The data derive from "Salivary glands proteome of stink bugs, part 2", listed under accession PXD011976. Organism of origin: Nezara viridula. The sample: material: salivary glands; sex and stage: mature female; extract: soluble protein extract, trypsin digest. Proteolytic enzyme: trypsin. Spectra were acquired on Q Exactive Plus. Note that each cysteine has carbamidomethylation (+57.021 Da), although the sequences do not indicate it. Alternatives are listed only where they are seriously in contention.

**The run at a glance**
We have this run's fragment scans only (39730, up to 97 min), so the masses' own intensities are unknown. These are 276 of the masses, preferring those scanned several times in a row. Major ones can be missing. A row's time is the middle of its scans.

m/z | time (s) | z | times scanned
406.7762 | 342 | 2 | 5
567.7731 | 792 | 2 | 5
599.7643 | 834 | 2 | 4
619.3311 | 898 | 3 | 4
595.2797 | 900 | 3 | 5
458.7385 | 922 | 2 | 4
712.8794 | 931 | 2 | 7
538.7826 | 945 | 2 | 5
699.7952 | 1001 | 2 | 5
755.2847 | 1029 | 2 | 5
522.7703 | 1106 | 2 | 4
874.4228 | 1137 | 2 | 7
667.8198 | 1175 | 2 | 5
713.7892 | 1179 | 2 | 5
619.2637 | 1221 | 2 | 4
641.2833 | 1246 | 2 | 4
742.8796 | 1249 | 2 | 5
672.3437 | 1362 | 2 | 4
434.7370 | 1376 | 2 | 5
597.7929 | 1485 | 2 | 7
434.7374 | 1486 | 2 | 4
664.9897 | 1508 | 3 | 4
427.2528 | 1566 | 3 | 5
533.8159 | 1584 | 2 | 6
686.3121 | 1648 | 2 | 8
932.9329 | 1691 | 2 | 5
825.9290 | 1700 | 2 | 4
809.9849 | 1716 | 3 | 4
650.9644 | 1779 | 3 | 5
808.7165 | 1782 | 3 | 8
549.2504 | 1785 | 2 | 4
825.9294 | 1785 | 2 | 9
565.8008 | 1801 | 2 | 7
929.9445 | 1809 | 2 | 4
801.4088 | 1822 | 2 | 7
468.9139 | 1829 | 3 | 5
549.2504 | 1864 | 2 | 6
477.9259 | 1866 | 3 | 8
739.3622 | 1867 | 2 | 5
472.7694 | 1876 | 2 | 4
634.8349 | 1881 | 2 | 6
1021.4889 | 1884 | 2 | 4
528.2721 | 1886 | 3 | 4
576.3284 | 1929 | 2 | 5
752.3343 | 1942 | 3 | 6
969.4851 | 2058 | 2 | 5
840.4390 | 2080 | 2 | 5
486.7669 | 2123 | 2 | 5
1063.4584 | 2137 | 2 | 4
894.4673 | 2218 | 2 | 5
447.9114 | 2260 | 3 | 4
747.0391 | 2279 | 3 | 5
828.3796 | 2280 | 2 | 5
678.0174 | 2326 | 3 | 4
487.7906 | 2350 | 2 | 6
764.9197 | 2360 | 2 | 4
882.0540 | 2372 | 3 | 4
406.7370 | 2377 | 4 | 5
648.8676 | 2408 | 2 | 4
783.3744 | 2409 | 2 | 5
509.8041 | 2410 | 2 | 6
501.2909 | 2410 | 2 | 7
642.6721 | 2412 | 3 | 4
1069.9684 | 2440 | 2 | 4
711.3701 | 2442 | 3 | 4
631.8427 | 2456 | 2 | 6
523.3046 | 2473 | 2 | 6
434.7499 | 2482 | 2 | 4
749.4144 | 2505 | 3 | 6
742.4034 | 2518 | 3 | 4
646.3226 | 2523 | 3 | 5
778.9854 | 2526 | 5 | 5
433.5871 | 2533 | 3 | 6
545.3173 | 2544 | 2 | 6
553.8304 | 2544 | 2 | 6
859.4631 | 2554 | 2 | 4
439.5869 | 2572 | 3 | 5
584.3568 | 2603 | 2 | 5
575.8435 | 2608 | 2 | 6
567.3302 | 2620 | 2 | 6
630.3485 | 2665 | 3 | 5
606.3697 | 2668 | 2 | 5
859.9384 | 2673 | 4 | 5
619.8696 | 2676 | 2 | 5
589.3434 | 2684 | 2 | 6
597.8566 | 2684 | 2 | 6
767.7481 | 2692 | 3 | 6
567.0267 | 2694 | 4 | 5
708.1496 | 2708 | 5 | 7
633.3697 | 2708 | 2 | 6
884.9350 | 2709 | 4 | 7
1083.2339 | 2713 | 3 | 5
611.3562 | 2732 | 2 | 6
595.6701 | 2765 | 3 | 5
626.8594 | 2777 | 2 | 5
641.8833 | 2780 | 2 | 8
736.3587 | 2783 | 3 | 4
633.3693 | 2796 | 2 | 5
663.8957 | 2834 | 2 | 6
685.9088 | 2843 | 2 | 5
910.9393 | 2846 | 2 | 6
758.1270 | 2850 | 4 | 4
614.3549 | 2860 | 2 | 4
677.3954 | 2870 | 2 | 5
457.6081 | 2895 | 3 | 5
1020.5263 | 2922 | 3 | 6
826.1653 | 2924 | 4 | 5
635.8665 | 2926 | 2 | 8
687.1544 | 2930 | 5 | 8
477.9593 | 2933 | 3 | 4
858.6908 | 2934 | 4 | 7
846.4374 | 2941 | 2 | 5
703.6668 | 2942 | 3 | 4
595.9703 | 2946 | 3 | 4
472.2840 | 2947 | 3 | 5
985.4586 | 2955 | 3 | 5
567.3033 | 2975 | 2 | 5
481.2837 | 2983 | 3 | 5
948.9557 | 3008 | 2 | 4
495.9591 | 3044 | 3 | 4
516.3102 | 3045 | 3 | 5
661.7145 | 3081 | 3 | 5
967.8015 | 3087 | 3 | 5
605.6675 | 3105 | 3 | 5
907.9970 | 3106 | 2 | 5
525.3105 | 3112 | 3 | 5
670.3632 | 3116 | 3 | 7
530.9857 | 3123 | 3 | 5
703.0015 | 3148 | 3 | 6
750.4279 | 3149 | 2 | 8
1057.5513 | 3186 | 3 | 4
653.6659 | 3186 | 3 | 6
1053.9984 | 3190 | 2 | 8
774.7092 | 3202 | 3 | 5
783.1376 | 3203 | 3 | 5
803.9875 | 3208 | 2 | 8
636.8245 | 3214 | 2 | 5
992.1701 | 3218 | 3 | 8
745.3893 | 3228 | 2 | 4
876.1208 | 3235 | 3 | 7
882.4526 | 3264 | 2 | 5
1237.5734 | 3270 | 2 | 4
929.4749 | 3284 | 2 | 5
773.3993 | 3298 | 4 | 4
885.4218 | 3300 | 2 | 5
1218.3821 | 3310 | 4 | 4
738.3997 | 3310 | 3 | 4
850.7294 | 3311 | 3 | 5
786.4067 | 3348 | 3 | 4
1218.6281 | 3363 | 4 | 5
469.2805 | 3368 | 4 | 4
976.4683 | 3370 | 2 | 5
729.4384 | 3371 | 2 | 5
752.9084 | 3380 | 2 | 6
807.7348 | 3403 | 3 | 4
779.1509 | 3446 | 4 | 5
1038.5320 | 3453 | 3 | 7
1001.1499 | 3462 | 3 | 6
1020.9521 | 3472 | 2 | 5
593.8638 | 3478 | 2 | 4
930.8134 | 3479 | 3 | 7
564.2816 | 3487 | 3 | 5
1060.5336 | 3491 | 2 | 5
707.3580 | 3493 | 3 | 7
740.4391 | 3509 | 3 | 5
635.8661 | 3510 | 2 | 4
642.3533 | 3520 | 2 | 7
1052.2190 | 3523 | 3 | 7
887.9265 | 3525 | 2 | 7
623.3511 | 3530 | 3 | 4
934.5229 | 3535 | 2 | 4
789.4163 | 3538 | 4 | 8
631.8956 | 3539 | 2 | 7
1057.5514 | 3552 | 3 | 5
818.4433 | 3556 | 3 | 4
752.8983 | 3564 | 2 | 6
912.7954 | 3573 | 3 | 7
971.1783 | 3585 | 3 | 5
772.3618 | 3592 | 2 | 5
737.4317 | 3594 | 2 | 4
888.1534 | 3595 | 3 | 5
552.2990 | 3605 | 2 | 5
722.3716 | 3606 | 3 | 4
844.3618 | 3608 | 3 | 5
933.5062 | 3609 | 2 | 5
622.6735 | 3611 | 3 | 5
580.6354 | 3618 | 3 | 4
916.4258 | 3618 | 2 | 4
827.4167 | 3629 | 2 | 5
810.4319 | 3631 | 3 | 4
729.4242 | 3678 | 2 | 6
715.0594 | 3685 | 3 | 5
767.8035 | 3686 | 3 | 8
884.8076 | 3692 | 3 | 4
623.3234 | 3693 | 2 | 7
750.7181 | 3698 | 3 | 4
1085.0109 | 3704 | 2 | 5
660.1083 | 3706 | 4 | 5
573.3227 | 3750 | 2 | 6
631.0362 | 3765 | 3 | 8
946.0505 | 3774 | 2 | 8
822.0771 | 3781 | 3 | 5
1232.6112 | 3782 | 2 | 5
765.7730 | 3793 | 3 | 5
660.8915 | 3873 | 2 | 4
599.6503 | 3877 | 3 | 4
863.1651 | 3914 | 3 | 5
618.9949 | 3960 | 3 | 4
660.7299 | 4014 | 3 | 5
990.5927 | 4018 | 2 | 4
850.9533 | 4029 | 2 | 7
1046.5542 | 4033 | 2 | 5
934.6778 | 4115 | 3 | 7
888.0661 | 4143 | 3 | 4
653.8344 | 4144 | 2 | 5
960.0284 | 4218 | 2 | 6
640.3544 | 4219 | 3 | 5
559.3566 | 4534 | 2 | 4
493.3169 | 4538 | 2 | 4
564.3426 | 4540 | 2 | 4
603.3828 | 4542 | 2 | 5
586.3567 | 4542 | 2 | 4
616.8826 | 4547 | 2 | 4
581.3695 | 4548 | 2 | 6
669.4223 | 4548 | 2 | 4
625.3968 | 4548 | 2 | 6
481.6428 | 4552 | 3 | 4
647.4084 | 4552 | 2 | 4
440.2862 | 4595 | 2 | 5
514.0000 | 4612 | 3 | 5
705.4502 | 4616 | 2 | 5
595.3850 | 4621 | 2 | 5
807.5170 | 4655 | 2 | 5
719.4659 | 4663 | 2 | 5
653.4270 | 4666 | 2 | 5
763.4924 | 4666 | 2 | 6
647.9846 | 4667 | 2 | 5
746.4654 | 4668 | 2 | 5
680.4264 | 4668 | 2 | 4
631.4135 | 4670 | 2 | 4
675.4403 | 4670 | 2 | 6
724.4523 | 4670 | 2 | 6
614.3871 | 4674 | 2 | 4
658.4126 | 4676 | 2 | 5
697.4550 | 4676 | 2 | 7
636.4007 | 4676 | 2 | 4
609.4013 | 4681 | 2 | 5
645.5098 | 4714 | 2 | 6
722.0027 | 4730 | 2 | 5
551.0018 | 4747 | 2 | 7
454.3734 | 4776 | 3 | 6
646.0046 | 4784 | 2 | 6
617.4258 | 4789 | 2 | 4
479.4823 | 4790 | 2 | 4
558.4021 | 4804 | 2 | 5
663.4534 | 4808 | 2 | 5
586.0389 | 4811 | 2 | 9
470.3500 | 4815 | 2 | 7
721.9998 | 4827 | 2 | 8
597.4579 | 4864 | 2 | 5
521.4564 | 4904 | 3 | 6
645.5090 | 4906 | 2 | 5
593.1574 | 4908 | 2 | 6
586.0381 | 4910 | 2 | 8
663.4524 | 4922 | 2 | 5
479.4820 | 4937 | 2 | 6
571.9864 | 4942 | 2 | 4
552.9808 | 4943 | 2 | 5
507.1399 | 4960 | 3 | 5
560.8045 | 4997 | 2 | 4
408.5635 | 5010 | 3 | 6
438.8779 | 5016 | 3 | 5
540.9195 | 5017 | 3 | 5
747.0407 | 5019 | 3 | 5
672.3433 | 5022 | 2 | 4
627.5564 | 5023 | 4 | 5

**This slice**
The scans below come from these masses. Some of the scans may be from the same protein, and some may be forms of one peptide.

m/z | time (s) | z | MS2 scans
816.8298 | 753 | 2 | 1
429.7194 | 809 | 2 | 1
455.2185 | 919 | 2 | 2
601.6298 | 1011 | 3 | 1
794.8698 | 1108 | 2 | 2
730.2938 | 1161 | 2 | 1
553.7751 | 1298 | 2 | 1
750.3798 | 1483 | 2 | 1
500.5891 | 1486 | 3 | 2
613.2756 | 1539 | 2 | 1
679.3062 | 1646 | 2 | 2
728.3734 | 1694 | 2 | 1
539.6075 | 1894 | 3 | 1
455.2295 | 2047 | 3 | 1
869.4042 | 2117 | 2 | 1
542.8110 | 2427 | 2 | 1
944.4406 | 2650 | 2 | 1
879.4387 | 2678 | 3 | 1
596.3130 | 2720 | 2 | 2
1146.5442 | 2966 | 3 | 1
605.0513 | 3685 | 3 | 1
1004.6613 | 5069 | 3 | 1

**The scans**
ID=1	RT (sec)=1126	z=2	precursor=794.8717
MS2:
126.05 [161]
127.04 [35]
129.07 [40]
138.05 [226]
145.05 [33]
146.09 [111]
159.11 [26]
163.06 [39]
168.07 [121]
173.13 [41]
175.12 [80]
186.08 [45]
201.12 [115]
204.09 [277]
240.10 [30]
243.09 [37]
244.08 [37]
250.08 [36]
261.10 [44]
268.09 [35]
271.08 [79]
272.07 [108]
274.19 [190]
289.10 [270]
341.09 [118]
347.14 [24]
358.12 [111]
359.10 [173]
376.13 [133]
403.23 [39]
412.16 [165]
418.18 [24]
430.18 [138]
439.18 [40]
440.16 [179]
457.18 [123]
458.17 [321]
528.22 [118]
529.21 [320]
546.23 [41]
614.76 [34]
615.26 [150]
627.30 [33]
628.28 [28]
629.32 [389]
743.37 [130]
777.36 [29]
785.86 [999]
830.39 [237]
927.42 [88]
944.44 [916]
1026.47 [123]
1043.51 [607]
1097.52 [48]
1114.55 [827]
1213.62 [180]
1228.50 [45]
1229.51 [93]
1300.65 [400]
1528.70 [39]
Peak labels: 175.12: y1+ +R, 274.19: y2+ +V, 403.23: y3+ +E, 629.32: y5+ +PE, 743.37: y6+ +N, 830.39: y7+ +S, 944.44: y8+ +N, 1043.51: y9+ +V, 1114.55: y10+ +A, 1213.62: y11+ +V, 1300.65: y12+ +S, 289.10: b2+ +QC, 376.13: b3+ +S, 546.23: b5+ +VA, 927.42: y8-NH3+, 1097.52: y10-NH3+, 271.08: b2-H2O+, 272.07: b2-NH3+, 358.12: b3-H2O+, 359.10: b3-NH3+, 457.18: b4-H2O+, 458.17: b4-NH3+, 528.22: b5-H2O+, 529.21: b5-NH3+, 627.30: b6-H2O+, 628.28: b6-NH3+, 261.10: a2+, 785.86: parent-H2O++, 347.14: internal CSV, 418.18: internal CSVA
Interpretation: QCSVAVNSNPEEVR
Probability: 0.99
Protein: Stress-induced-phosphoprotein 1 (NEZAVI_LOCUS11885, A0A9P0HJV6)

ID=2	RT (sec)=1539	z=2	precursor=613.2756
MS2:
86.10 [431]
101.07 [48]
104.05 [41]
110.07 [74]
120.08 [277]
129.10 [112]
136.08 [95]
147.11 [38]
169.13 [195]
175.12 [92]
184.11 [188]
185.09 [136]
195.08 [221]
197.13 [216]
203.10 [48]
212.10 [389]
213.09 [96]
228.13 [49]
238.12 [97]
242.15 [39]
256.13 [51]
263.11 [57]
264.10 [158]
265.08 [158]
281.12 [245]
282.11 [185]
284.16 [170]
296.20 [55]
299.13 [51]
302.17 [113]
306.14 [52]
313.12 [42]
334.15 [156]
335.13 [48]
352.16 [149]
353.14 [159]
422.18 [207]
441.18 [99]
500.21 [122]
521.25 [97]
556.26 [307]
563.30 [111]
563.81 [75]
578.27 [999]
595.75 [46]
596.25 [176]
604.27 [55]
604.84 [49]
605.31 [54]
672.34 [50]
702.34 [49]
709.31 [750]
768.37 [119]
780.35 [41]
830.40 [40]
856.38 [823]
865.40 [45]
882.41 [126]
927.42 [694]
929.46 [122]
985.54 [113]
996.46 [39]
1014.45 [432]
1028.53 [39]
Peak labels: 175.12: y1+ +R, 422.18: y3+ +CS, 521.25: y4+ +V, 578.27: y5+ +G, 709.31: y6+ +M, 856.38: y7+ +F, 927.42: y8+ +A, 1014.45: y9+ +S, 556.26: y10++ +P, 212.10: b2+ +NP, 299.13: b3+ +S, 195.08: b2-NH3+, 281.12: b3-H2O+, 282.11: b3-NH3+, 352.16: b4-H2O+, 353.14: b4-NH3+, 500.21: b5-NH3+, 184.11: a2+, 604.27: parent-H2O++, 185.09: internal PS, 238.12: internal PSA-H2O, 256.13: internal PSA, 306.14: internal SAF, 104.05: imm. M, 120.08: imm. F
Interpretation: NPSAFMGVCSR
Probability: 0.99
Protein: ATP synthase subunit f, mitochondrial (NEZAVI_LOCUS7184, A0A9P0H8Q5)

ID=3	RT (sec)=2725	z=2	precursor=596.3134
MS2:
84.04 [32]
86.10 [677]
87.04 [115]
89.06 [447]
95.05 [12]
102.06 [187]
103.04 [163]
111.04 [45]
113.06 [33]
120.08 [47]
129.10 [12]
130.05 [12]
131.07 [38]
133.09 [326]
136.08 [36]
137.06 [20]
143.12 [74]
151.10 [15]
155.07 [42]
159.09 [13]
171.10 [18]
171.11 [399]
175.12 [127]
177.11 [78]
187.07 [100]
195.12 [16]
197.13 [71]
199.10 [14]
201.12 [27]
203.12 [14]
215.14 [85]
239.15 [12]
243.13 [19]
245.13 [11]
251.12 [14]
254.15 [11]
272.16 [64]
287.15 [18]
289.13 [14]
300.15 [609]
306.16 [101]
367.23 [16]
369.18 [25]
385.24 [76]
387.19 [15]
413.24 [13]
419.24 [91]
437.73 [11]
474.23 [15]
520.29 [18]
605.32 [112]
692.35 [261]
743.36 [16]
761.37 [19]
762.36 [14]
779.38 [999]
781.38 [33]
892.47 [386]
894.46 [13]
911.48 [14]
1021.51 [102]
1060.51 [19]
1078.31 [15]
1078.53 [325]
Peak labels: 175.12: y1+ +R, 306.16: y2+ +M, 419.24: y3+ +L, 605.32: y4+ +W, 692.35: y5+ +S, 779.38: y6+ +S, 892.47: y7+ +I, 1021.51: y8+ +E, 1078.53: y9+ +G, 171.11: b2+ +LG, 300.15: b3+ +E, 413.24: b4+ +I, 289.13: y2-NH3+, 761.37: y6-H2O+, 762.36: y6-NH3+, 1060.51: y9-H2O+, 143.12: a2+, 272.16: a3+, 385.24: a4+, 187.07: internal GE, 201.12: internal IS, 215.14: internal EI-CO, 243.13: internal EI, 245.13: internal LM, 387.19: internal GEIS, 474.23: internal ISSW, 84.04: imm. E-H2O, 86.10: imm. L/I, 102.06: imm. E, 159.09: imm. W
Interpretation: LGEISSWLMR
Probability: 0.99
Protein: ATP synthase subunit f, mitochondrial (NEZAVI_LOCUS7184, A0A9P0H8Q5)

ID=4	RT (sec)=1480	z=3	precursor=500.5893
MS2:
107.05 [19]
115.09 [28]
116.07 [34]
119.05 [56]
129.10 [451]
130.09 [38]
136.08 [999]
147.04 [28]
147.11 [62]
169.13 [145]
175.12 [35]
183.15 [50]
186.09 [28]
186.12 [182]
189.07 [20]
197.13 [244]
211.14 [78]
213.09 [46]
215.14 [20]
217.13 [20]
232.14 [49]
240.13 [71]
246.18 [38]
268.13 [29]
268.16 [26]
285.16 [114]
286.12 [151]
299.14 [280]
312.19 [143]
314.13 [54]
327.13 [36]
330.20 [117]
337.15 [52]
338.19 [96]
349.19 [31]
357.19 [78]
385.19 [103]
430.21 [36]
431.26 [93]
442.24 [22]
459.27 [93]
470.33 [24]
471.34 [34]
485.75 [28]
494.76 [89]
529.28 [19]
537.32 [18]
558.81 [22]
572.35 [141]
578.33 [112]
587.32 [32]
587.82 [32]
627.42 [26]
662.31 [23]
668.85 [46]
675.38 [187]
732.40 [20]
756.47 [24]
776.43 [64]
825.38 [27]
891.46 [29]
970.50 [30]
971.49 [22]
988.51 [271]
Peak labels: 147.11: y1+ +K, 246.18: y2+ +V, 431.26: y4+ +GQ, 578.33: y5+ +F, 675.38: y6+ +P, 338.19: y6++, 776.43: y7+ +T, 891.46: y8+ +D, 988.51: y9+ +P, 494.76: y9++, 558.81: y10++ +K, 587.32: y11++ +G, 668.85: y12++ +Y, 327.13: b2+ +YY, 825.38: b7+, 129.10: y1-H2O+, 130.09: y1-NH3+, 970.50: y9-H2O+, 971.49: y9-NH3+, 485.75: y9-H2O++, 299.14: a2+, 186.09: internal GQ, 186.12: internal GK, 213.09: internal PD, 285.16: internal GQV, 314.13: internal PDT, 349.19: internal YGK, 430.21: internal PFGQ, 529.28: internal PFGQV, 136.08: imm. Y, 587.82: y11++ isotope
Interpretation: YYGKPDTPFGQVK
Probability: 0.99
Protein: ATP synthase subunit f, mitochondrial (NEZAVI_LOCUS7184, A0A9P0H8Q5)

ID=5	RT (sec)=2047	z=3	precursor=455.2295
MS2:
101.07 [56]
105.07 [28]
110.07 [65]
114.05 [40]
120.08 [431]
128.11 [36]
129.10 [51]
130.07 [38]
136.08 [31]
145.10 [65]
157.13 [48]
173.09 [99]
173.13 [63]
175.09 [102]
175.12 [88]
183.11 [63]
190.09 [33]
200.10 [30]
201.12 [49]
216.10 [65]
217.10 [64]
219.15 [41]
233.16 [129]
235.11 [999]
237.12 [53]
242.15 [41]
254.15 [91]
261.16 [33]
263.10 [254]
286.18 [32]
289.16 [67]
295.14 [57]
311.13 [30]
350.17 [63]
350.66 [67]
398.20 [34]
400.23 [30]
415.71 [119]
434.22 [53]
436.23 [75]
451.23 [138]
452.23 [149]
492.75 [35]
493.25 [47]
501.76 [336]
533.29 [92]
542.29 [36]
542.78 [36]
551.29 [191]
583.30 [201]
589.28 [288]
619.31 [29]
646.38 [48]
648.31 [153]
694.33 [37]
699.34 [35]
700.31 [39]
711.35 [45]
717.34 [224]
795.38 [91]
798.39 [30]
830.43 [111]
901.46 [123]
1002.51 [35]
Peak labels: 175.12: y1+ +R, 289.16: y2+ +N, 452.23: y3+ +Y, 589.28: y4+ +H, 295.14: y4++, 717.34: y5+ +Q, 830.43: y6+ +L, 415.71: y6++, 901.46: y7+ +A, 451.23: y7++, 1002.51: y8+ +T, 501.76: y8++, 551.29: y9++ +V, 263.10: b2+ +DF, 700.31: y5-NH3+, 350.66: y5-NH3++, 492.75: y8-H2O++, 493.25: y8-NH3++, 542.29: y9-H2O++, 542.78: y9-NH3++, 235.11: a2+, 145.10: internal TA-CO, 173.09: internal TA, 173.13: internal VT-CO, 183.11: internal VT-H2O, 201.12: internal VT, 242.15: internal LQ, 286.18: internal TAL, 101.07: imm. Q, 110.07: imm. H, 120.08: imm. F, 136.08: imm. Y
Interpretation: DFVTALQHYNR
Probability: 0.99
Protein: Stress-induced-phosphoprotein 1 (NEZAVI_LOCUS11885, A0A9P0HJV6)

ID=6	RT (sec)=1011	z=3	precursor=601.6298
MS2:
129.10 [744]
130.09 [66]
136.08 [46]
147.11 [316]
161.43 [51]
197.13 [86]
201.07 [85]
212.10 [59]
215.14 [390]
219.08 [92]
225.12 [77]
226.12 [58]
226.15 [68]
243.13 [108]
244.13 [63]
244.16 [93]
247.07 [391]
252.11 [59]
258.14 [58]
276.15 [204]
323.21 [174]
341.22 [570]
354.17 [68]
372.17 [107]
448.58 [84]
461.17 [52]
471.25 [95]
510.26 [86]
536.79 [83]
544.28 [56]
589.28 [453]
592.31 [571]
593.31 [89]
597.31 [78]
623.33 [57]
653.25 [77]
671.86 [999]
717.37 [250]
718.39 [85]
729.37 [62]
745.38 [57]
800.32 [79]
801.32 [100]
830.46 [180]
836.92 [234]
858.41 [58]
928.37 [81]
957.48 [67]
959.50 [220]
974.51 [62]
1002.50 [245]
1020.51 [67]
Peak labels: 147.11: y1+ +K, 244.16: y2+ +P, 341.22: y3+ +P, 1020.51: y9+, 623.33: y11++ +PK, 671.86: y12++ +P, 729.37: y13++ +D, 247.07: b2+ +MD, 461.17: b4+ +VD, 129.10: y1-H2O+, 130.09: y1-NH3+, 226.15: y2-H2O+, 323.21: y3-H2O+, 717.37: y6-H2O+, 1002.50: y9-H2O+, 219.08: a2+
Interpretation: MDVDPPKPTSQHEPPK
Probability: 0.99
Protein: Stress-induced-phosphoprotein 1 (NEZAVI_LOCUS11885, A0A9P0HJV6)

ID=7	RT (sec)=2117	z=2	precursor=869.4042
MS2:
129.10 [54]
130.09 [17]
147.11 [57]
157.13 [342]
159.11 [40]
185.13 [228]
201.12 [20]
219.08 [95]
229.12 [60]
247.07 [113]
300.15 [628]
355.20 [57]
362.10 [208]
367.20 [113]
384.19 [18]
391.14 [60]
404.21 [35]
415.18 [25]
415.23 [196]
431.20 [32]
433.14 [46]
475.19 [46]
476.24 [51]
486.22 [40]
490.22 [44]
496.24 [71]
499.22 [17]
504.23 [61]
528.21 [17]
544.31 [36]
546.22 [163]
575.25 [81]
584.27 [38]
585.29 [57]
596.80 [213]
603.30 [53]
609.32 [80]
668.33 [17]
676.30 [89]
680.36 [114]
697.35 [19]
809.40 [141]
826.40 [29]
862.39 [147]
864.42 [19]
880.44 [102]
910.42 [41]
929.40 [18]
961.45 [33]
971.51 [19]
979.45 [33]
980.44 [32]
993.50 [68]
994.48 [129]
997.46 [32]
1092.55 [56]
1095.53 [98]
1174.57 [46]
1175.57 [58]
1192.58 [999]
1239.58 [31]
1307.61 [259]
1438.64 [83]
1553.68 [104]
Peak labels: 147.11: y1+ +K, 367.20: y3+ +GY, 496.24: y4+ +E, 609.32: y5+ +L, 680.36: y6+ +A, 809.40: y7+ +E, 880.44: y8+ +A, 994.48: y9+ +N, 1095.53: y10+ +T, 1192.58: y11+ +P, 596.80: y11++, 1307.61: y12+ +D, 1438.64: y13+ +M, 1553.68: y14+ +D, 185.13: b2+ +AL, 300.15: b3+ +D, 431.20: b4+ +M, 546.22: b5+ +D, 929.40: b9+, 129.10: y1-H2O+, 130.09: y1-NH3+, 1174.57: y11-H2O+, 528.21: b5-H2O+, 157.13: a2+, 201.12: internal LD-CO, 219.08: internal DM-CO, 229.12: internal LD, 247.07: internal DM, 362.10: internal DMD, 384.19: internal PTNA, 475.19: internal LDMD, 584.27: internal PTNAEA, 1175.57: y11-H2O+ isotope
Interpretation: ALDMDPTNAEALEGYK
Probability: 0.99
Protein: Stress-induced-phosphoprotein 1 (NEZAVI_LOCUS11885, A0A9P0HJV6)

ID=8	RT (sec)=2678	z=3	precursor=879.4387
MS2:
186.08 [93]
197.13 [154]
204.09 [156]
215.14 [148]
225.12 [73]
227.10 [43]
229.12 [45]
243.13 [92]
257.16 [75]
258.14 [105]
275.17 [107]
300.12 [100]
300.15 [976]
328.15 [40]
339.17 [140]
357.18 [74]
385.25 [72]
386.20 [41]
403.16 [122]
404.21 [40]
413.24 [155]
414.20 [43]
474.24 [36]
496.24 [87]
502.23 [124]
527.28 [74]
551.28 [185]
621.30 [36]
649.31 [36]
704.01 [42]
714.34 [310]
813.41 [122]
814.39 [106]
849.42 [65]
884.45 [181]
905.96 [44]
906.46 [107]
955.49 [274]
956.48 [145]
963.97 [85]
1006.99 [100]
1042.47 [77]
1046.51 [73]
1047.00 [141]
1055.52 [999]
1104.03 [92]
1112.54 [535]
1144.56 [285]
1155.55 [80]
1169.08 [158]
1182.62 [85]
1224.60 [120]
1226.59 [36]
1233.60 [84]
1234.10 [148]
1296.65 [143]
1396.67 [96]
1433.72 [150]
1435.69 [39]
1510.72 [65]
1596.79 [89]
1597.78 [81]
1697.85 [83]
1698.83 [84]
Peak labels: 275.17: y2+ +QK, 404.21: y3+ +E, 551.28: y4+ +F, 714.34: y5+ +Y, 813.41: y6+ +V, 884.45: y7+ +A, 955.49: y8+ +A, 1182.62: y10+ +NI, 1296.65: y11+ +N, 1433.72: y12+ +H, 1596.79: y13+ +Y, 1697.85: y14+ +T, 849.42: y14++, 905.96: y15++ +I, 1006.99: y17++ +SD, 1055.52: y18++ +P, 1112.54: y19++ +N, 1169.08: y20++ +I, 1233.60: y21++ +E, 300.15: b3+ +AVE, 413.24: b4+ +I, 527.28: b5+ +N, 257.16: y2-H2O+, 258.14: y2-NH3+, 386.20: y3-H2O+, 1046.51: y18-H2O++, 1047.00: y18-NH3++, 1104.03: y19-NH3++, 1224.60: y21-H2O++, 385.25: a4+, 197.13: internal IT-H2O, 215.14: internal IT, 225.12: internal EI-H2O, 229.12: internal VE, 243.13: internal EI, 300.12: internal PSD, 339.17: internal EIN-H2O, 357.18: internal EIN, 1234.10: y21++ isotope
Interpretation: AVEINPSDITYHNNIAAVYFEQK
Probability: 0.99
Protein: Stress-induced-phosphoprotein 1 (NEZAVI_LOCUS11885, A0A9P0HJV6)

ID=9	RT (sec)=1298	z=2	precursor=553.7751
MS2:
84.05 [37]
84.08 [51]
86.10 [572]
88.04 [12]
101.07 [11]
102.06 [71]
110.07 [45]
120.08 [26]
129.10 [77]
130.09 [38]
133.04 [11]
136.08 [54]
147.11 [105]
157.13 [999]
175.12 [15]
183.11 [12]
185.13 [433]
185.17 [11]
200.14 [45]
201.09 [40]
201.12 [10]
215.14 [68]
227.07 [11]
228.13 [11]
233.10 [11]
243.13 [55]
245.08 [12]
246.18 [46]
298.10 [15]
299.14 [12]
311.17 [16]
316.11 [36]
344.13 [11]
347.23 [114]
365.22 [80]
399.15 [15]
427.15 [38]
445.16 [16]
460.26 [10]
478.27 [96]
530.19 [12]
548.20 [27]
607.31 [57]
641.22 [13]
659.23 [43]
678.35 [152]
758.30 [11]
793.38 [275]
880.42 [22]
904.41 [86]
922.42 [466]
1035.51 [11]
Peak labels: 147.11: y1+ +K, 246.18: y2+ +V, 347.23: y3+ +T, 478.27: y4+ +M, 607.31: y5+ +E, 678.35: y6+ +A, 793.38: y7+ +D, 922.42: y8+ +E, 1035.51: y9+ +L, 185.13: b2+ +AL, 129.10: y1-H2O+, 130.09: y1-NH3+, 460.26: y4-H2O+, 904.41: y8-H2O+, 157.13: a2+, 183.11: internal TV-H2O, 201.09: internal AE, 201.12: internal TV, 215.14: internal LE-CO, 227.07: internal ED-H2O, 233.10: internal MT, 243.13: internal LE, 245.08: internal ED, 298.10: internal EDA-H2O, 316.11: internal EDA, 445.16: internal EDAE, 84.05: imm. E-H2O, 84.08: imm. K-NH3, 86.10: imm. L/I, 88.04: imm. D, 102.06: imm. E
Interpretation: ALEDAEMTVK
Probability: 0.99
Protein: Stress-induced-phosphoprotein 1 (NEZAVI_LOCUS11885, A0A9P0HJV6)

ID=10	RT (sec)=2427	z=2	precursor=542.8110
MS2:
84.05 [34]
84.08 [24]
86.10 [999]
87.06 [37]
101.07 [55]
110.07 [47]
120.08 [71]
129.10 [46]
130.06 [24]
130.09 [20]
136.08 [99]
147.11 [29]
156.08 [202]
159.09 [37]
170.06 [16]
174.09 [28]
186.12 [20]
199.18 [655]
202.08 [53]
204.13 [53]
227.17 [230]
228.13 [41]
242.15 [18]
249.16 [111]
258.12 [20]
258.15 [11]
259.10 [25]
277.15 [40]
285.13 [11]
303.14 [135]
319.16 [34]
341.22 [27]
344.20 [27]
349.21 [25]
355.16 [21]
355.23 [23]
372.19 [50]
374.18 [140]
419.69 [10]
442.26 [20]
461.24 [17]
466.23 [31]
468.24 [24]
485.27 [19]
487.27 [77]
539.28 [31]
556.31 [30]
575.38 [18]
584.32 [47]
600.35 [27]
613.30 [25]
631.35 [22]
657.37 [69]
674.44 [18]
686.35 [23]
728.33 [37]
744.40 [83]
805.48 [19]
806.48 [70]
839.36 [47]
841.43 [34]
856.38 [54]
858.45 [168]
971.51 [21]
Peak labels: 156.08: y1+ +H, 303.14: y2+ +F, 374.18: y3+ +A, 487.27: y4+ +I, 600.35: y5+ +L, 657.37: y6+ +G, 744.40: y7+ +S, 858.45: y8+ +N, 227.17: b2+ +LL, 341.22: b3+ +N, 485.27: b5+ +SG, 285.13: y2-H2O+, 841.43: y8-NH3+, 468.24: b5-NH3+, 199.18: a2+, 174.09: internal NS-CO, 202.08: internal NS, 228.13: internal LN, 258.15: internal SGL, 259.10: internal NSG, 355.23: internal GLIA, 372.19: internal LNSG, 86.10: imm. L/I, 87.06: imm. N, 110.07: imm. H, 120.08: imm. F
Interpretation: LLNSGLIAFH
Probability: 0.99
Protein: Stress-induced-phosphoprotein 1 (NEZAVI_LOCUS11885, A0A9P0HJV6)
Looks chimeric with: LYMVLITTK/2 at m/z 541.32, with 147.11: y1+, 277.15: b2+, 349.21: y3+, 575.38: y5+, 674.44: y6+, 805.48: y7+

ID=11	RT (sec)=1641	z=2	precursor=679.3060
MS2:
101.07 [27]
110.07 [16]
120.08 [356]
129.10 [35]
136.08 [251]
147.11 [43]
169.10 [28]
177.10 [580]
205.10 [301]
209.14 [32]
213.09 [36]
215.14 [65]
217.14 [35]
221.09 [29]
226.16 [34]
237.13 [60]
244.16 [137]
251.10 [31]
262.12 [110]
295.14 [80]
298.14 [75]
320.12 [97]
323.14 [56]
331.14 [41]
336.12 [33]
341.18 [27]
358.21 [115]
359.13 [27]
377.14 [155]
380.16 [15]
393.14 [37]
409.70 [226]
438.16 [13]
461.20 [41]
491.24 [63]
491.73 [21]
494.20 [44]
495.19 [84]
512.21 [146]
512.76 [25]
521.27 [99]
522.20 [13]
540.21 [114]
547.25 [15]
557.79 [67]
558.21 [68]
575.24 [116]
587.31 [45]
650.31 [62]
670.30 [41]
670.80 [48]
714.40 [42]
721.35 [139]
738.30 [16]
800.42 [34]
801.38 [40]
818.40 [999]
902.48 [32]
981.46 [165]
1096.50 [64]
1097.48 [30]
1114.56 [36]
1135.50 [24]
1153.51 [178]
Peak labels: 147.11: y1+ +K, 244.16: y2+ +P, 358.21: y3+ +N, 521.27: y4+ +Y, 650.31: y5+ +E, 721.35: y6+ +A, 818.40: y7+ +P, 409.70: y7++, 981.46: y8+ +Y, 491.24: y8++, 1096.50: y9+ +D, 1153.51: y10+ +G, 205.10: b2+ +GF, 262.12: b3+ +G, 377.14: b4+ +D, 540.21: b5+ +Y, 129.10: y1-H2O+, 226.16: y2-H2O+, 341.18: y3-NH3+, 801.38: y7-NH3+, 1135.50: y10-H2O+, 359.13: b4-H2O+, 522.20: b5-H2O+, 177.10: a2+, 512.21: a5+, 670.30: parent-H2O++, 670.80: parent-NH3++, 169.10: internal PA, 298.14: internal PAE, 320.12: internal FGD, 336.12: internal GDY, 461.20: internal YPAE, 575.24: internal PAEYN, 120.08: imm. F, 136.08: imm. Y
Interpretation: GFGDYPAEYNPK
Probability: 0.99
Protein: ATP synthase subunit f, mitochondrial (NEZAVI_LOCUS7184, A0A9P0H8Q5)

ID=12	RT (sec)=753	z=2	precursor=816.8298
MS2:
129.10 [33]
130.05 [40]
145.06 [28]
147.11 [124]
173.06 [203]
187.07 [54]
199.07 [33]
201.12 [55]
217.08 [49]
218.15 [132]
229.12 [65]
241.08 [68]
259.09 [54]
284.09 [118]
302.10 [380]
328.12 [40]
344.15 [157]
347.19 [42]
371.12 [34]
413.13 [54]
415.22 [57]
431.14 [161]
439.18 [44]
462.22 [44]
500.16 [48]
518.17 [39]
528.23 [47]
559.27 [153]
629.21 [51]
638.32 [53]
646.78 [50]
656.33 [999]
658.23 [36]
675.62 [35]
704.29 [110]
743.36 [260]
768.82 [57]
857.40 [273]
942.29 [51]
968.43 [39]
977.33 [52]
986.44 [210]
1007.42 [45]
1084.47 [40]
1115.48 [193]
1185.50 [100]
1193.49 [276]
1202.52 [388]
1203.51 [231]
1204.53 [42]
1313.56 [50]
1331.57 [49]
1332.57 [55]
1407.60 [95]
Peak labels: 147.11: y1+ +K, 218.15: y2+ +A, 347.19: y3+ +E, 462.22: y4+ +D, 559.27: y5+ +P, 656.33: y6+ +P, 743.36: y7+ +S, 857.40: y8+ +N, 986.44: y9+ +E, 1115.48: y10+ +E, 1202.52: y11+ +S, 1331.57: y12+ +E, 173.06: b2+ +DG, 302.10: b3+ +E, 431.14: b4+ +E, 518.17: b5+ +S, 977.33: b9+, 129.10: y1-H2O+, 201.12: y2-NH3+, 638.32: y6-H2O+, 968.43: y9-H2O+, 1185.50: y11-NH3+, 1313.56: y12-H2O+, 284.09: b3-H2O+, 413.13: b4-H2O+, 500.16: b5-H2O+, 629.21: b6-H2O+, 145.06: a2+, 187.07: internal GE, 199.07: internal ES-H2O, 217.08: internal ES, 241.08: internal EE-H2O, 259.09: internal EE, 439.18: internal PPDE, 1332.57: y12+ isotope
Interpretation: DGEESEENSPPDEAK
Probability: 0.99
Protein: Ensconsin (NEZAVI_LOCUS11410, A0A9P0HHI6)

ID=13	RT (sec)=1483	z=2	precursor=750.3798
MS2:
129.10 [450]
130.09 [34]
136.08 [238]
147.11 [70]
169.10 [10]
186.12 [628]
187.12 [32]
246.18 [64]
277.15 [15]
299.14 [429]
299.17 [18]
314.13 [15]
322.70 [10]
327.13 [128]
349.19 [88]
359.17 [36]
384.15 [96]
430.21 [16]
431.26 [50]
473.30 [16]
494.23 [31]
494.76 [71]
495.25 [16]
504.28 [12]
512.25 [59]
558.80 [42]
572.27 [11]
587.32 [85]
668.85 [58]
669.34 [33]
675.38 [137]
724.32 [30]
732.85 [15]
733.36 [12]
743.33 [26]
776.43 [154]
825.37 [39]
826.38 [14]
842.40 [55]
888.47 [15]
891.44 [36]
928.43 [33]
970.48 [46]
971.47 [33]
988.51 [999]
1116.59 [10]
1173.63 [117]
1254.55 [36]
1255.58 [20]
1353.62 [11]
Same neutral mass as scan 4, in a different charge state and at about the same time. The peaks in common include scan 4's y6+, y7+, y8+, y9+, y9++, y10++, y11++ and y12++.
Peak labels: 147.11: y1+ +K, 246.18: y2+ +V, 431.26: y4+ +GQ, 675.38: y6+ +PF, 776.43: y7+ +T, 891.44: y8+ +D, 988.51: y9+ +P, 494.76: y9++, 1116.59: y10+ +K, 558.80: y10++, 1173.63: y11+ +G, 587.32: y11++, 668.85: y12++ +Y, 327.13: b2+ +YY, 384.15: b3+ +G, 512.25: b4+ +K, 724.32: b6+ +PD, 825.37: b7+ +T, 1254.55: b11+, 129.10: y1-H2O+, 130.09: y1-NH3+, 970.48: y9-H2O+, 971.47: y9-NH3+, 494.23: b4-H2O+, 299.14: a2+, 186.12: internal GK, 314.13: internal PDT, 349.19: internal YGK, 430.21: internal PFGQ, 136.08: imm. Y, 187.12: internal GK isotope
Interpretation: YYGKPDTPFGQVK
Probability: 0.99
Protein: ATP synthase subunit f, mitochondrial (NEZAVI_LOCUS7184, A0A9P0H8Q5)

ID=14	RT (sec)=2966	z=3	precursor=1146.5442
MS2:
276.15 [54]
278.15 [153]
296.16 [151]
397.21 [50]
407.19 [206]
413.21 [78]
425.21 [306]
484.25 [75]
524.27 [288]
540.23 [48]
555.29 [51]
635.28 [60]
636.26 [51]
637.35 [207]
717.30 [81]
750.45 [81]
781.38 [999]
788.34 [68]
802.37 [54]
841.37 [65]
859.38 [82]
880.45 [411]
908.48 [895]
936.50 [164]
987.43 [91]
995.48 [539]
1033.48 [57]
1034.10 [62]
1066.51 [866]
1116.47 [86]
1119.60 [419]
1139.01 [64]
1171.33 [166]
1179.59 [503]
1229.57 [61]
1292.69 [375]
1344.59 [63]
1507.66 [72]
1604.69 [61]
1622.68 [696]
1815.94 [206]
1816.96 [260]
Peak labels: 276.15: y2+ +EK, 413.21: y3+ +H, 484.25: y4+ +A, 555.29: y5+ +A, 278.15: y5++, 781.38: y7+ +PE, 880.45: y8+ +V, 995.48: y9+ +D, 1066.51: y10+ +A, 1179.59: y11+ +L, 1292.69: y12+ +L, 1815.94: y17+, 908.48: y17++, 717.30: b8+, 788.34: b9+ +A, 859.38: b10+ +A, 987.43: b11+ +Q, 1116.47: b12+ +E, 1229.57: b13+ +L, 1344.59: b14+ +D, 1507.66: b15+ +Y, 1622.68: b16+ +D, 841.37: b10-H2O+, 1604.69: b16-H2O+, 296.16: internal PPT, 397.21: internal VPEA, 425.21: internal PPTE, 524.27: internal PPTEV, 635.28: internal PEAAHE, 637.35: internal PPTEVL, 1816.96: y17+ isotope
Interpretation: GEGASSLDAAQELDYDPPTEVLLADVPEAAHEK
Probability: 0.99
Protein: Ensconsin (NEZAVI_LOCUS11410, A0A9P0HHI6)

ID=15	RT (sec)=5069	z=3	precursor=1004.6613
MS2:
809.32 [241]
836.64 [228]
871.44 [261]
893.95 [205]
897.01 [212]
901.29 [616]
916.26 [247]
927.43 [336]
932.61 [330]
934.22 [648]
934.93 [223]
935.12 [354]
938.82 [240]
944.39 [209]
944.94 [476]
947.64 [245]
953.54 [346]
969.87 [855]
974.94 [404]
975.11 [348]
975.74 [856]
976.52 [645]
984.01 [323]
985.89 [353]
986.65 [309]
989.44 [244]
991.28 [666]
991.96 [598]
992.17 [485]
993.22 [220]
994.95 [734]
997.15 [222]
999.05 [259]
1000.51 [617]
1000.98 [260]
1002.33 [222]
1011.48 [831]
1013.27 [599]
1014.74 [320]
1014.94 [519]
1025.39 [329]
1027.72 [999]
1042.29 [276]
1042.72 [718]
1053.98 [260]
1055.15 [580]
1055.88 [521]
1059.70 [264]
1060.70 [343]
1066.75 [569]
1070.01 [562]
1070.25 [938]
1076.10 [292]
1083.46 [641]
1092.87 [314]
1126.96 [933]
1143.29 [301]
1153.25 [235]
Peak labels: no assignments
Interpretation: not identified

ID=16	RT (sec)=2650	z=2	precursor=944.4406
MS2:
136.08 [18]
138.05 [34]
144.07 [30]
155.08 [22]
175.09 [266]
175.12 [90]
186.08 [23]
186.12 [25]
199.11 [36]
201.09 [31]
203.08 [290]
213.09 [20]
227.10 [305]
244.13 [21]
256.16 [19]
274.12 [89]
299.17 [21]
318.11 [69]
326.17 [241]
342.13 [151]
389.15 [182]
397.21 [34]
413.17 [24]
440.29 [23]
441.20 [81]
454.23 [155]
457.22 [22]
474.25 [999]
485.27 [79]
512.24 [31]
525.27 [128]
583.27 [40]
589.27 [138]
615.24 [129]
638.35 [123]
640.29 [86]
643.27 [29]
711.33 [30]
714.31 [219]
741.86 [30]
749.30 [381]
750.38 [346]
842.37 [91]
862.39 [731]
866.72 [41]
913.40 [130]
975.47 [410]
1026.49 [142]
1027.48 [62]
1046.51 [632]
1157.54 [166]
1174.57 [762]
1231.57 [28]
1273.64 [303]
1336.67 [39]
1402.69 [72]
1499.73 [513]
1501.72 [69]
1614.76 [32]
Peak labels: 175.12: y1+ +R, 474.25: y4+ +PAM, 589.27: y5+ +D, 749.30: y6+ +C, 862.39: y7+ +L, 975.47: y8+ +I, 1046.51: y9+ +A, 1174.57: y10+ +Q, 1273.64: y11+ +V, 1402.69: y12+ +E, 1499.73: y13+ +P, 750.38: y13++, 1614.76: y14+ +D, 203.08: b2+ +AM, 274.12: b3+ +A, 389.15: b4+ +D, 615.24: b6+ +PE, 714.31: b7+ +V, 842.37: b8+ +Q, 1026.49: b10+ +AI, 457.22: y4-NH3+, 1157.54: y10-NH3+, 741.86: y13-NH3++, 175.09: a2+, 199.11: internal PE-CO, 213.09: internal DP, 227.10: internal PE, 299.17: internal VQA, 318.11: internal MAD, 326.17: internal PEV, 342.13: internal DPE, 413.17: internal ADPE, 441.20: internal DPEV, 454.23: internal PEVQ, 525.27: internal PEVQA, 638.35: internal PEVQAI
Interpretation: AMADPEVQAILCDPAMR
Probability: 0.99
Protein: Stress-induced-phosphoprotein 1 (NEZAVI_LOCUS11885, A0A9P0HJV6)

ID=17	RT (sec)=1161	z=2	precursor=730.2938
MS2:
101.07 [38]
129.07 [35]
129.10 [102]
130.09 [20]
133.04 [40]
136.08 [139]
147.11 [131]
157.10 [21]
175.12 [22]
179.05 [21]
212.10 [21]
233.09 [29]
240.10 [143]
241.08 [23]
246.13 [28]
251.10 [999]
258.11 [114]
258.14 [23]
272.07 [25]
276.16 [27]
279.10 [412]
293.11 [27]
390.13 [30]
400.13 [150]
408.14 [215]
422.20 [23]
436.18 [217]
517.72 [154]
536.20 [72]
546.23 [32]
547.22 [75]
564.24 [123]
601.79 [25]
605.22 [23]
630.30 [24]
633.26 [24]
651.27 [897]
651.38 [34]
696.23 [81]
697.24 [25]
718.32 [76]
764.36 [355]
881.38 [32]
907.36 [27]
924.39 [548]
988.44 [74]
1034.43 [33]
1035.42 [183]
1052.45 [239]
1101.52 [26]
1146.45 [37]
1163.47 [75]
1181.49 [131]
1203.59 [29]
Peak labels: 147.11: y1+ +K, 276.16: y2+ +E, 436.18: y3+ +C, 564.24: y4+ +Q, 651.27: y5+ +S, 764.36: y6+ +I, 924.39: y7+ +C, 1052.45: y8+ +Q, 1181.49: y9+ +E, 279.10: b2+ +DY, 408.14: b3+ +E, 536.20: b4+ +Q, 696.23: b5+ +C, 129.10: y1-H2O+, 130.09: y1-NH3+, 258.14: y2-H2O+, 546.23: y4-H2O+, 547.22: y4-NH3+, 633.26: y5-H2O+, 907.36: y7-NH3+, 1034.43: y8-H2O+, 1035.42: y8-NH3+, 517.72: y8-H2O++, 1163.47: y9-H2O+, 390.13: b3-H2O+, 251.10: a2+, 240.10: internal EQ-H2O, 258.11: internal EQ, 293.11: internal YE, 101.07: imm. Q, 133.04: imm. C(cam), 136.08: imm. Y
Interpretation: DYEQCISQCEK
Probability: 0.99
Protein: Stress-induced-phosphoprotein 1 (NEZAVI_LOCUS11885, A0A9P0HJV6)

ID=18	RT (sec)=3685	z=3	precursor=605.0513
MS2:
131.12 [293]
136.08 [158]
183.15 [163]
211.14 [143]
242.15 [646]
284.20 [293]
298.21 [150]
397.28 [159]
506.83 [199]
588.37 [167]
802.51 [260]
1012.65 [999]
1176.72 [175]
Peak labels: 802.51: y7+, 1012.65: y9+ +PI, 506.83: y9++, 588.37: y10++ +Y, 242.15: b2+ +LQ, 183.15: internal PI-CO, 211.14: internal PI, 284.20: internal VAL, 298.21: internal ALL, 397.28: internal VALL, 136.08: imm. Y
Interpretation: LQVALLYPIAVFIKPK
Probability: 0.90
Protein: Disks large 1 tumor suppressor protein (NEZAVI_LOCUS9454, A0A9P0HDR7)

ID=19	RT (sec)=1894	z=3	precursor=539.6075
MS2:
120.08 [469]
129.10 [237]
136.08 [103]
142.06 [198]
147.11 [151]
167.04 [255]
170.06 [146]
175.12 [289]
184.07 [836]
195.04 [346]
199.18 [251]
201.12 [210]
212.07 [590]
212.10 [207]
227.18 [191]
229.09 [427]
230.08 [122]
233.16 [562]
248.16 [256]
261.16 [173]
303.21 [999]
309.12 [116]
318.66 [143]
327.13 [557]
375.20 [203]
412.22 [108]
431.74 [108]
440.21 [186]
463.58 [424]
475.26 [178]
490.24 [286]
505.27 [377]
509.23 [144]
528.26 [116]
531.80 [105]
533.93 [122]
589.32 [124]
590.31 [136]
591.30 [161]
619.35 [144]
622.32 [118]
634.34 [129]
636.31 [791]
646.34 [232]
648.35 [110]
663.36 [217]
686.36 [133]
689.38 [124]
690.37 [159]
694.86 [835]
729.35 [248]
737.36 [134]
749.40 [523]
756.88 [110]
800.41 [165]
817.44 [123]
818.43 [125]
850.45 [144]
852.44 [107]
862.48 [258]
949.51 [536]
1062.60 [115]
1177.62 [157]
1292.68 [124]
Peak labels: 175.12: y1+ +R, 303.21: y2+ +K, 505.27: y4+ +SD, 636.31: y5+ +M, 318.66: y5++, 749.40: y6+ +L, 375.20: y6++, 862.48: y7+ +L, 431.74: y7++, 949.51: y8+ +S, 475.26: y8++, 1062.60: y9+ +L, 531.80: y9++, 1177.62: y10+ +D, 589.32: y10++, 646.34: y11++ +N, 694.86: y12++ +P, 463.58: y12+++, 229.09: b2+ +NN, 212.07: b2-NH3+, 309.12: b3-NH3+, 533.93: parent-NH3+++, 199.18: internal LL-CO, 201.12: internal LS, 212.10: internal NP, 227.18: internal LL, 230.08: internal ND, 327.13: internal PND, 440.21: internal PNDL
Interpretation: NNPNDLSLLMSDKR
Probability: 0.99
Protein: Stress-induced-phosphoprotein 1 (NEZAVI_LOCUS11885, A0A9P0HJV6)

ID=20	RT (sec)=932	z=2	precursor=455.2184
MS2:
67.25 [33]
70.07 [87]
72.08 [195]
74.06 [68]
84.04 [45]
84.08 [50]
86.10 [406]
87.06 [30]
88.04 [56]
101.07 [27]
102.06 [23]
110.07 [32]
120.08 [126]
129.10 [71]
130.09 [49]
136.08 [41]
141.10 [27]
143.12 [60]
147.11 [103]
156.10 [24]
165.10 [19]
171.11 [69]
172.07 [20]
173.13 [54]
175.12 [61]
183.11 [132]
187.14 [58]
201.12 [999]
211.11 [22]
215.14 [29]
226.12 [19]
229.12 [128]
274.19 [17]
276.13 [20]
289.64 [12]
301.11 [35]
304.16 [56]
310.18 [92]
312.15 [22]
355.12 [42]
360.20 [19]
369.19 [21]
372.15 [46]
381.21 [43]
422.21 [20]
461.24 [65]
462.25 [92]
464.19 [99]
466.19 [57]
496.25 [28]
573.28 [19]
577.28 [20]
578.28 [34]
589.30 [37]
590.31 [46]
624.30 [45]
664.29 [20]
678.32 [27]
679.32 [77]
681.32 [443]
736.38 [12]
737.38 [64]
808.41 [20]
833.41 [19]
Peak labels: 147.11: y1+ +K, 310.18: y2+ +Y, 381.21: y3+ +A, 624.30: y5+ +NE, 681.32: y6+ +G, 229.12: b2+ +DL, 129.10: y1-H2O+, 130.09: y1-NH3+, 664.29: y6-NH3+, 211.11: b2-H2O+, 88.04: a1+, 201.12: a2+, 172.07: internal GN, 301.11: internal GNE, 372.15: internal GNEA, 84.04: imm. E-H2O, 84.08: imm. K-NH3, 86.10: imm. L/I, 87.06: imm. N, 102.06: imm. E, 136.08: imm. Y
Interpretation: DLGNEAYK
Probability: 0.98
Protein: Stress-induced-phosphoprotein 1 (NEZAVI_LOCUS11885, A0A9P0HJV6)
Looks chimeric with: VAFQTANR/2 at m/z 453.74, with 171.11: b2+, 175.12: y1+, 360.20: y3+, 461.24: y4+, 589.30: y5+, 736.38: y6+

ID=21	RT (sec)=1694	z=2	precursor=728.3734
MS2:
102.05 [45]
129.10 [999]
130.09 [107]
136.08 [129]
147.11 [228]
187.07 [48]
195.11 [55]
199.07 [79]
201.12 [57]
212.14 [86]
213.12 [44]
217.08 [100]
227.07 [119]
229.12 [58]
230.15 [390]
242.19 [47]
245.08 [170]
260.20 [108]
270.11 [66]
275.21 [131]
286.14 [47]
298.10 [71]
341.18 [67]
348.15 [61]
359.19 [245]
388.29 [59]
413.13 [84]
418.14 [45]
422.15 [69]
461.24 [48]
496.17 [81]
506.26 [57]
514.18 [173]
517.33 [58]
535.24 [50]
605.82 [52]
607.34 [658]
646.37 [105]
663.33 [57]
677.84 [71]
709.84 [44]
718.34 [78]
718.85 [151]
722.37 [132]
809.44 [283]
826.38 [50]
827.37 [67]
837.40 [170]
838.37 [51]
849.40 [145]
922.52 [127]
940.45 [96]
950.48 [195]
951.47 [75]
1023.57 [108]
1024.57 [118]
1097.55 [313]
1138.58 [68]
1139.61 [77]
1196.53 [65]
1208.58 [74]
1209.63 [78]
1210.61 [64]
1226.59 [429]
Peak labels: 147.11: y1+ +K, 260.20: y2+ +I, 607.34: y5+ +PSY, 722.37: y6+ +D, 837.40: y7+ +D, 950.48: y8+ +L, 1097.55: y9+ +F, 1226.59: y10+ +E, 677.84: y11++ +K, 230.15: b2+ +TK, 359.19: b3+ +E, 506.26: b4+ +F, 849.40: b7+ +LDD, 129.10: y1-H2O+, 130.09: y1-NH3+, 242.19: y2-H2O+, 1208.58: y10-H2O+, 212.14: b2-H2O+, 213.12: b2-NH3+, 341.18: b3-H2O+, 201.12: internal LD-CO, 229.12: internal LD, 348.15: internal PSY, 461.24: internal PSYI, 102.05: imm. E, 136.08: imm. Y
Interpretation: TKEFLDDPSYIK
Probability: 0.99
Protein: Stress-induced-phosphoprotein 1 (NEZAVI_LOCUS11885, A0A9P0HJV6)
Looks chimeric with: EDADTLYEEIKK/2 at m/z 727.36, with 245.08: b2+, 275.21: y2+, 388.29: y3+, 517.33: y4+, 646.37: y5+, 809.44: y6+, 922.52: y7+, 1023.57: y8+, 1209.63: y10+

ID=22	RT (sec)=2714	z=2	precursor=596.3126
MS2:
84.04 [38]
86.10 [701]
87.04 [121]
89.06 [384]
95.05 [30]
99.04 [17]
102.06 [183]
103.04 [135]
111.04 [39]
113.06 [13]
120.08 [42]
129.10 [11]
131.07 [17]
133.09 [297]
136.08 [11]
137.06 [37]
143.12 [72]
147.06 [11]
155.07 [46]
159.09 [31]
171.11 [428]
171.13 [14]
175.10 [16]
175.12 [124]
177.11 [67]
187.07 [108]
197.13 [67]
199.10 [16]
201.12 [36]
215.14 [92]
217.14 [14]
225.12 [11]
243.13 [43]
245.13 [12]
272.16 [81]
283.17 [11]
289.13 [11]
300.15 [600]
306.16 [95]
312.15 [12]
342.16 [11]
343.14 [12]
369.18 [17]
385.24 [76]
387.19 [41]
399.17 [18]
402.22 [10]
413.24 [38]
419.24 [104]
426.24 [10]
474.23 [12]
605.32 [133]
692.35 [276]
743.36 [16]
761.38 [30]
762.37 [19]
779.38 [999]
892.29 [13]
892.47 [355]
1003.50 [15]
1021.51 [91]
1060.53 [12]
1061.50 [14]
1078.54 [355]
The same precursor as scan 3 and at about the same time. Shared peaks include scan 3's y2+, y3+, y4+, y5+, y6+, y7+, y8+ and y9+.
Peak labels: 175.12: y1+ +R, 306.16: y2+ +M, 419.24: y3+ +L, 605.32: y4+ +W, 692.35: y5+ +S, 779.38: y6+ +S, 892.47: y7+ +I, 1021.51: y8+ +E, 1078.54: y9+ +G, 171.11: b2+ +LG, 300.15: b3+ +E, 413.24: b4+ +I, 289.13: y2-NH3+, 402.22: y3-NH3+, 761.38: y6-H2O+, 1003.50: y8-H2O+, 1061.50: y9-NH3+, 143.12: a2+, 272.16: a3+, 385.24: a4+, 187.07: internal GE, 201.12: internal IS, 215.14: internal EI-CO, 217.14: internal LM-CO, 225.12: internal EI-H2O, 243.13: internal EI, 245.13: internal LM, 387.19: internal GEIS, 84.04: imm. E-H2O, 86.10: imm. L/I, 102.06: imm. E, 159.09: imm. W
Interpretation: LGEISSWLMR
Probability: 0.99
Protein: ATP synthase subunit f, mitochondrial (NEZAVI_LOCUS7184, A0A9P0H8Q5)

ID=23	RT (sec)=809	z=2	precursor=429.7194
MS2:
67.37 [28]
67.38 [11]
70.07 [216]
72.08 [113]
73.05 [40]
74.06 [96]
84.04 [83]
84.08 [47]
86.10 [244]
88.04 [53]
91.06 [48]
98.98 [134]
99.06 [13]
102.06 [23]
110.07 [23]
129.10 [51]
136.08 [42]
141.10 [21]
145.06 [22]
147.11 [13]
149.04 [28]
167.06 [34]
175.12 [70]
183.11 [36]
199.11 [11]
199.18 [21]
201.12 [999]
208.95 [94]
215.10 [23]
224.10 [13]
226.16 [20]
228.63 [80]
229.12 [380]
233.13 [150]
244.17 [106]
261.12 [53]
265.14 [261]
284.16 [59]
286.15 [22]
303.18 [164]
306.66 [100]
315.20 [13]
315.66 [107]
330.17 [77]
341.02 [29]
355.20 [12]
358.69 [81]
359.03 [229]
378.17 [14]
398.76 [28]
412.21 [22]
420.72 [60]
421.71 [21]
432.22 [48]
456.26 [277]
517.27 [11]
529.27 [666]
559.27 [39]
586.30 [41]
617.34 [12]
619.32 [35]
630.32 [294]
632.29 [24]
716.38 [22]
Peak labels: 175.12: y1+ +R, 303.18: y2+ +Q, 432.22: y3+ +E, 529.27: y4+ +P, 265.14: y4++, 630.32: y5+ +T, 315.66: y5++, 229.12: b2+ +DL, 330.17: b3+ +T, 286.15: y2-NH3+, 306.66: y5-H2O++, 88.04: a1+, 201.12: a2+, 420.72: parent-H2O++, 199.11: internal TP, 70.07: imm. P, 74.06: imm. T, 84.04: imm. E-H2O, 86.10: imm. L/I, 102.06: imm. E
Interpretation: DLTPEQR
Probability: 0.98
Protein: Stress-induced-phosphoprotein 1 (NEZAVI_LOCUS11885, A0A9P0HJV6)

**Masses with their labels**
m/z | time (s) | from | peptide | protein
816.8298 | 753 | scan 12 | DGEESEENSPPDEAK | Ensconsin (A0A9P0HHI6)
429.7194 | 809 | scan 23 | DLTPEQR | Stress-induced-phosphoprotein 1 (A0A9P0HJV6)
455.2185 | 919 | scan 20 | DLGNEAYK | Stress-induced-phosphoprotein 1 (A0A9P0HJV6)
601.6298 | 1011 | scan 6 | MDVDPPKPTSQHEPPK | Stress-induced-phosphoprotein 1 (A0A9P0HJV6)
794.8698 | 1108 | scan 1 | QCSVAVNSNPEEVR | Stress-induced-phosphoprotein 1 (A0A9P0HJV6)
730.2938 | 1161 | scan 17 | DYEQCISQCEK | Stress-induced-phosphoprotein 1 (A0A9P0HJV6)
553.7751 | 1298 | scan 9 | ALEDAEMTVK | Stress-induced-phosphoprotein 1 (A0A9P0HJV6)
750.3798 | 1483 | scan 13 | YYGKPDTPFGQVK | ATP synthase subunit f, mitochondrial (A0A9P0H8Q5)
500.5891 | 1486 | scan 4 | YYGKPDTPFGQVK | ATP synthase subunit f, mitochondrial (A0A9P0H8Q5)
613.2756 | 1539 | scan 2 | NPSAFMGVCSR | ATP synthase subunit f, mitochondrial (A0A9P0H8Q5)
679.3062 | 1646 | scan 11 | GFGDYPAEYNPK | ATP synthase subunit f, mitochondrial (A0A9P0H8Q5)
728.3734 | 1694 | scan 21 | TKEFLDDPSYIK | Stress-induced-phosphoprotein 1 (A0A9P0HJV6)
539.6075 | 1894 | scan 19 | NNPNDLSLLMSDKR | Stress-induced-phosphoprotein 1 (A0A9P0HJV6)
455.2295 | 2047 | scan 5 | DFVTALQHYNR | Stress-induced-phosphoprotein 1 (A0A9P0HJV6)
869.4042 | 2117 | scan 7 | ALDMDPTNAEALEGYK | Stress-induced-phosphoprotein 1 (A0A9P0HJV6)
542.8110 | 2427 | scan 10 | LLNSGLIAFH | Stress-induced-phosphoprotein 1 (A0A9P0HJV6)
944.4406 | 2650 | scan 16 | AMADPEVQAILCDPAMR | Stress-induced-phosphoprotein 1 (A0A9P0HJV6)
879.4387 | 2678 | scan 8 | AVEINPSDITYHNNIAAVYFEQK | Stress-induced-phosphoprotein 1 (A0A9P0HJV6)
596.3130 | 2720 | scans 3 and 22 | LGEISSWLMR | ATP synthase subunit f, mitochondrial (A0A9P0H8Q5)
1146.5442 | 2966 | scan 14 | GEGASSLDAAQELDYDPPTEVLLADVPEAAHEK | Ensconsin (A0A9P0HHI6)
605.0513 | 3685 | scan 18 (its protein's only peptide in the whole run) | LQVALLYPIAVFIKPK | Disks large 1 tumor suppressor protein (A0A9P0HDR7) (rests on one peptide)
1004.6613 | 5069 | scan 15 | no label | -

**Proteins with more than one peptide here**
- Scans 1, 5, 6, 7, 8, 9, 10, 16, 17, 19, 20, 21 and 23: 13 peptides of Stress-induced-phosphoprotein 1 (NEZAVI_LOCUS11885, A0A9P0HJV6). These scans cover residues 57-66, 131-142, 149-162, 184-199, 207-213, 220-227, 230-274, 390-419, 422-438 and 467-476 of its 476 residues.
- Scans 2, 3, 4, 11, 13 and 22: 4 peptides of ATP synthase subunit f, mitochondrial (NEZAVI_LOCUS7184, A0A9P0H8Q5). These scans cover residues 2-13, 23-45 and 49-59 of its 107 residues.
- Scans 12 and 14: 2 peptides of Ensconsin (NEZAVI_LOCUS11410, A0A9P0HHI6). These scans cover residues 331-363 and 589-603 of its 691 residues.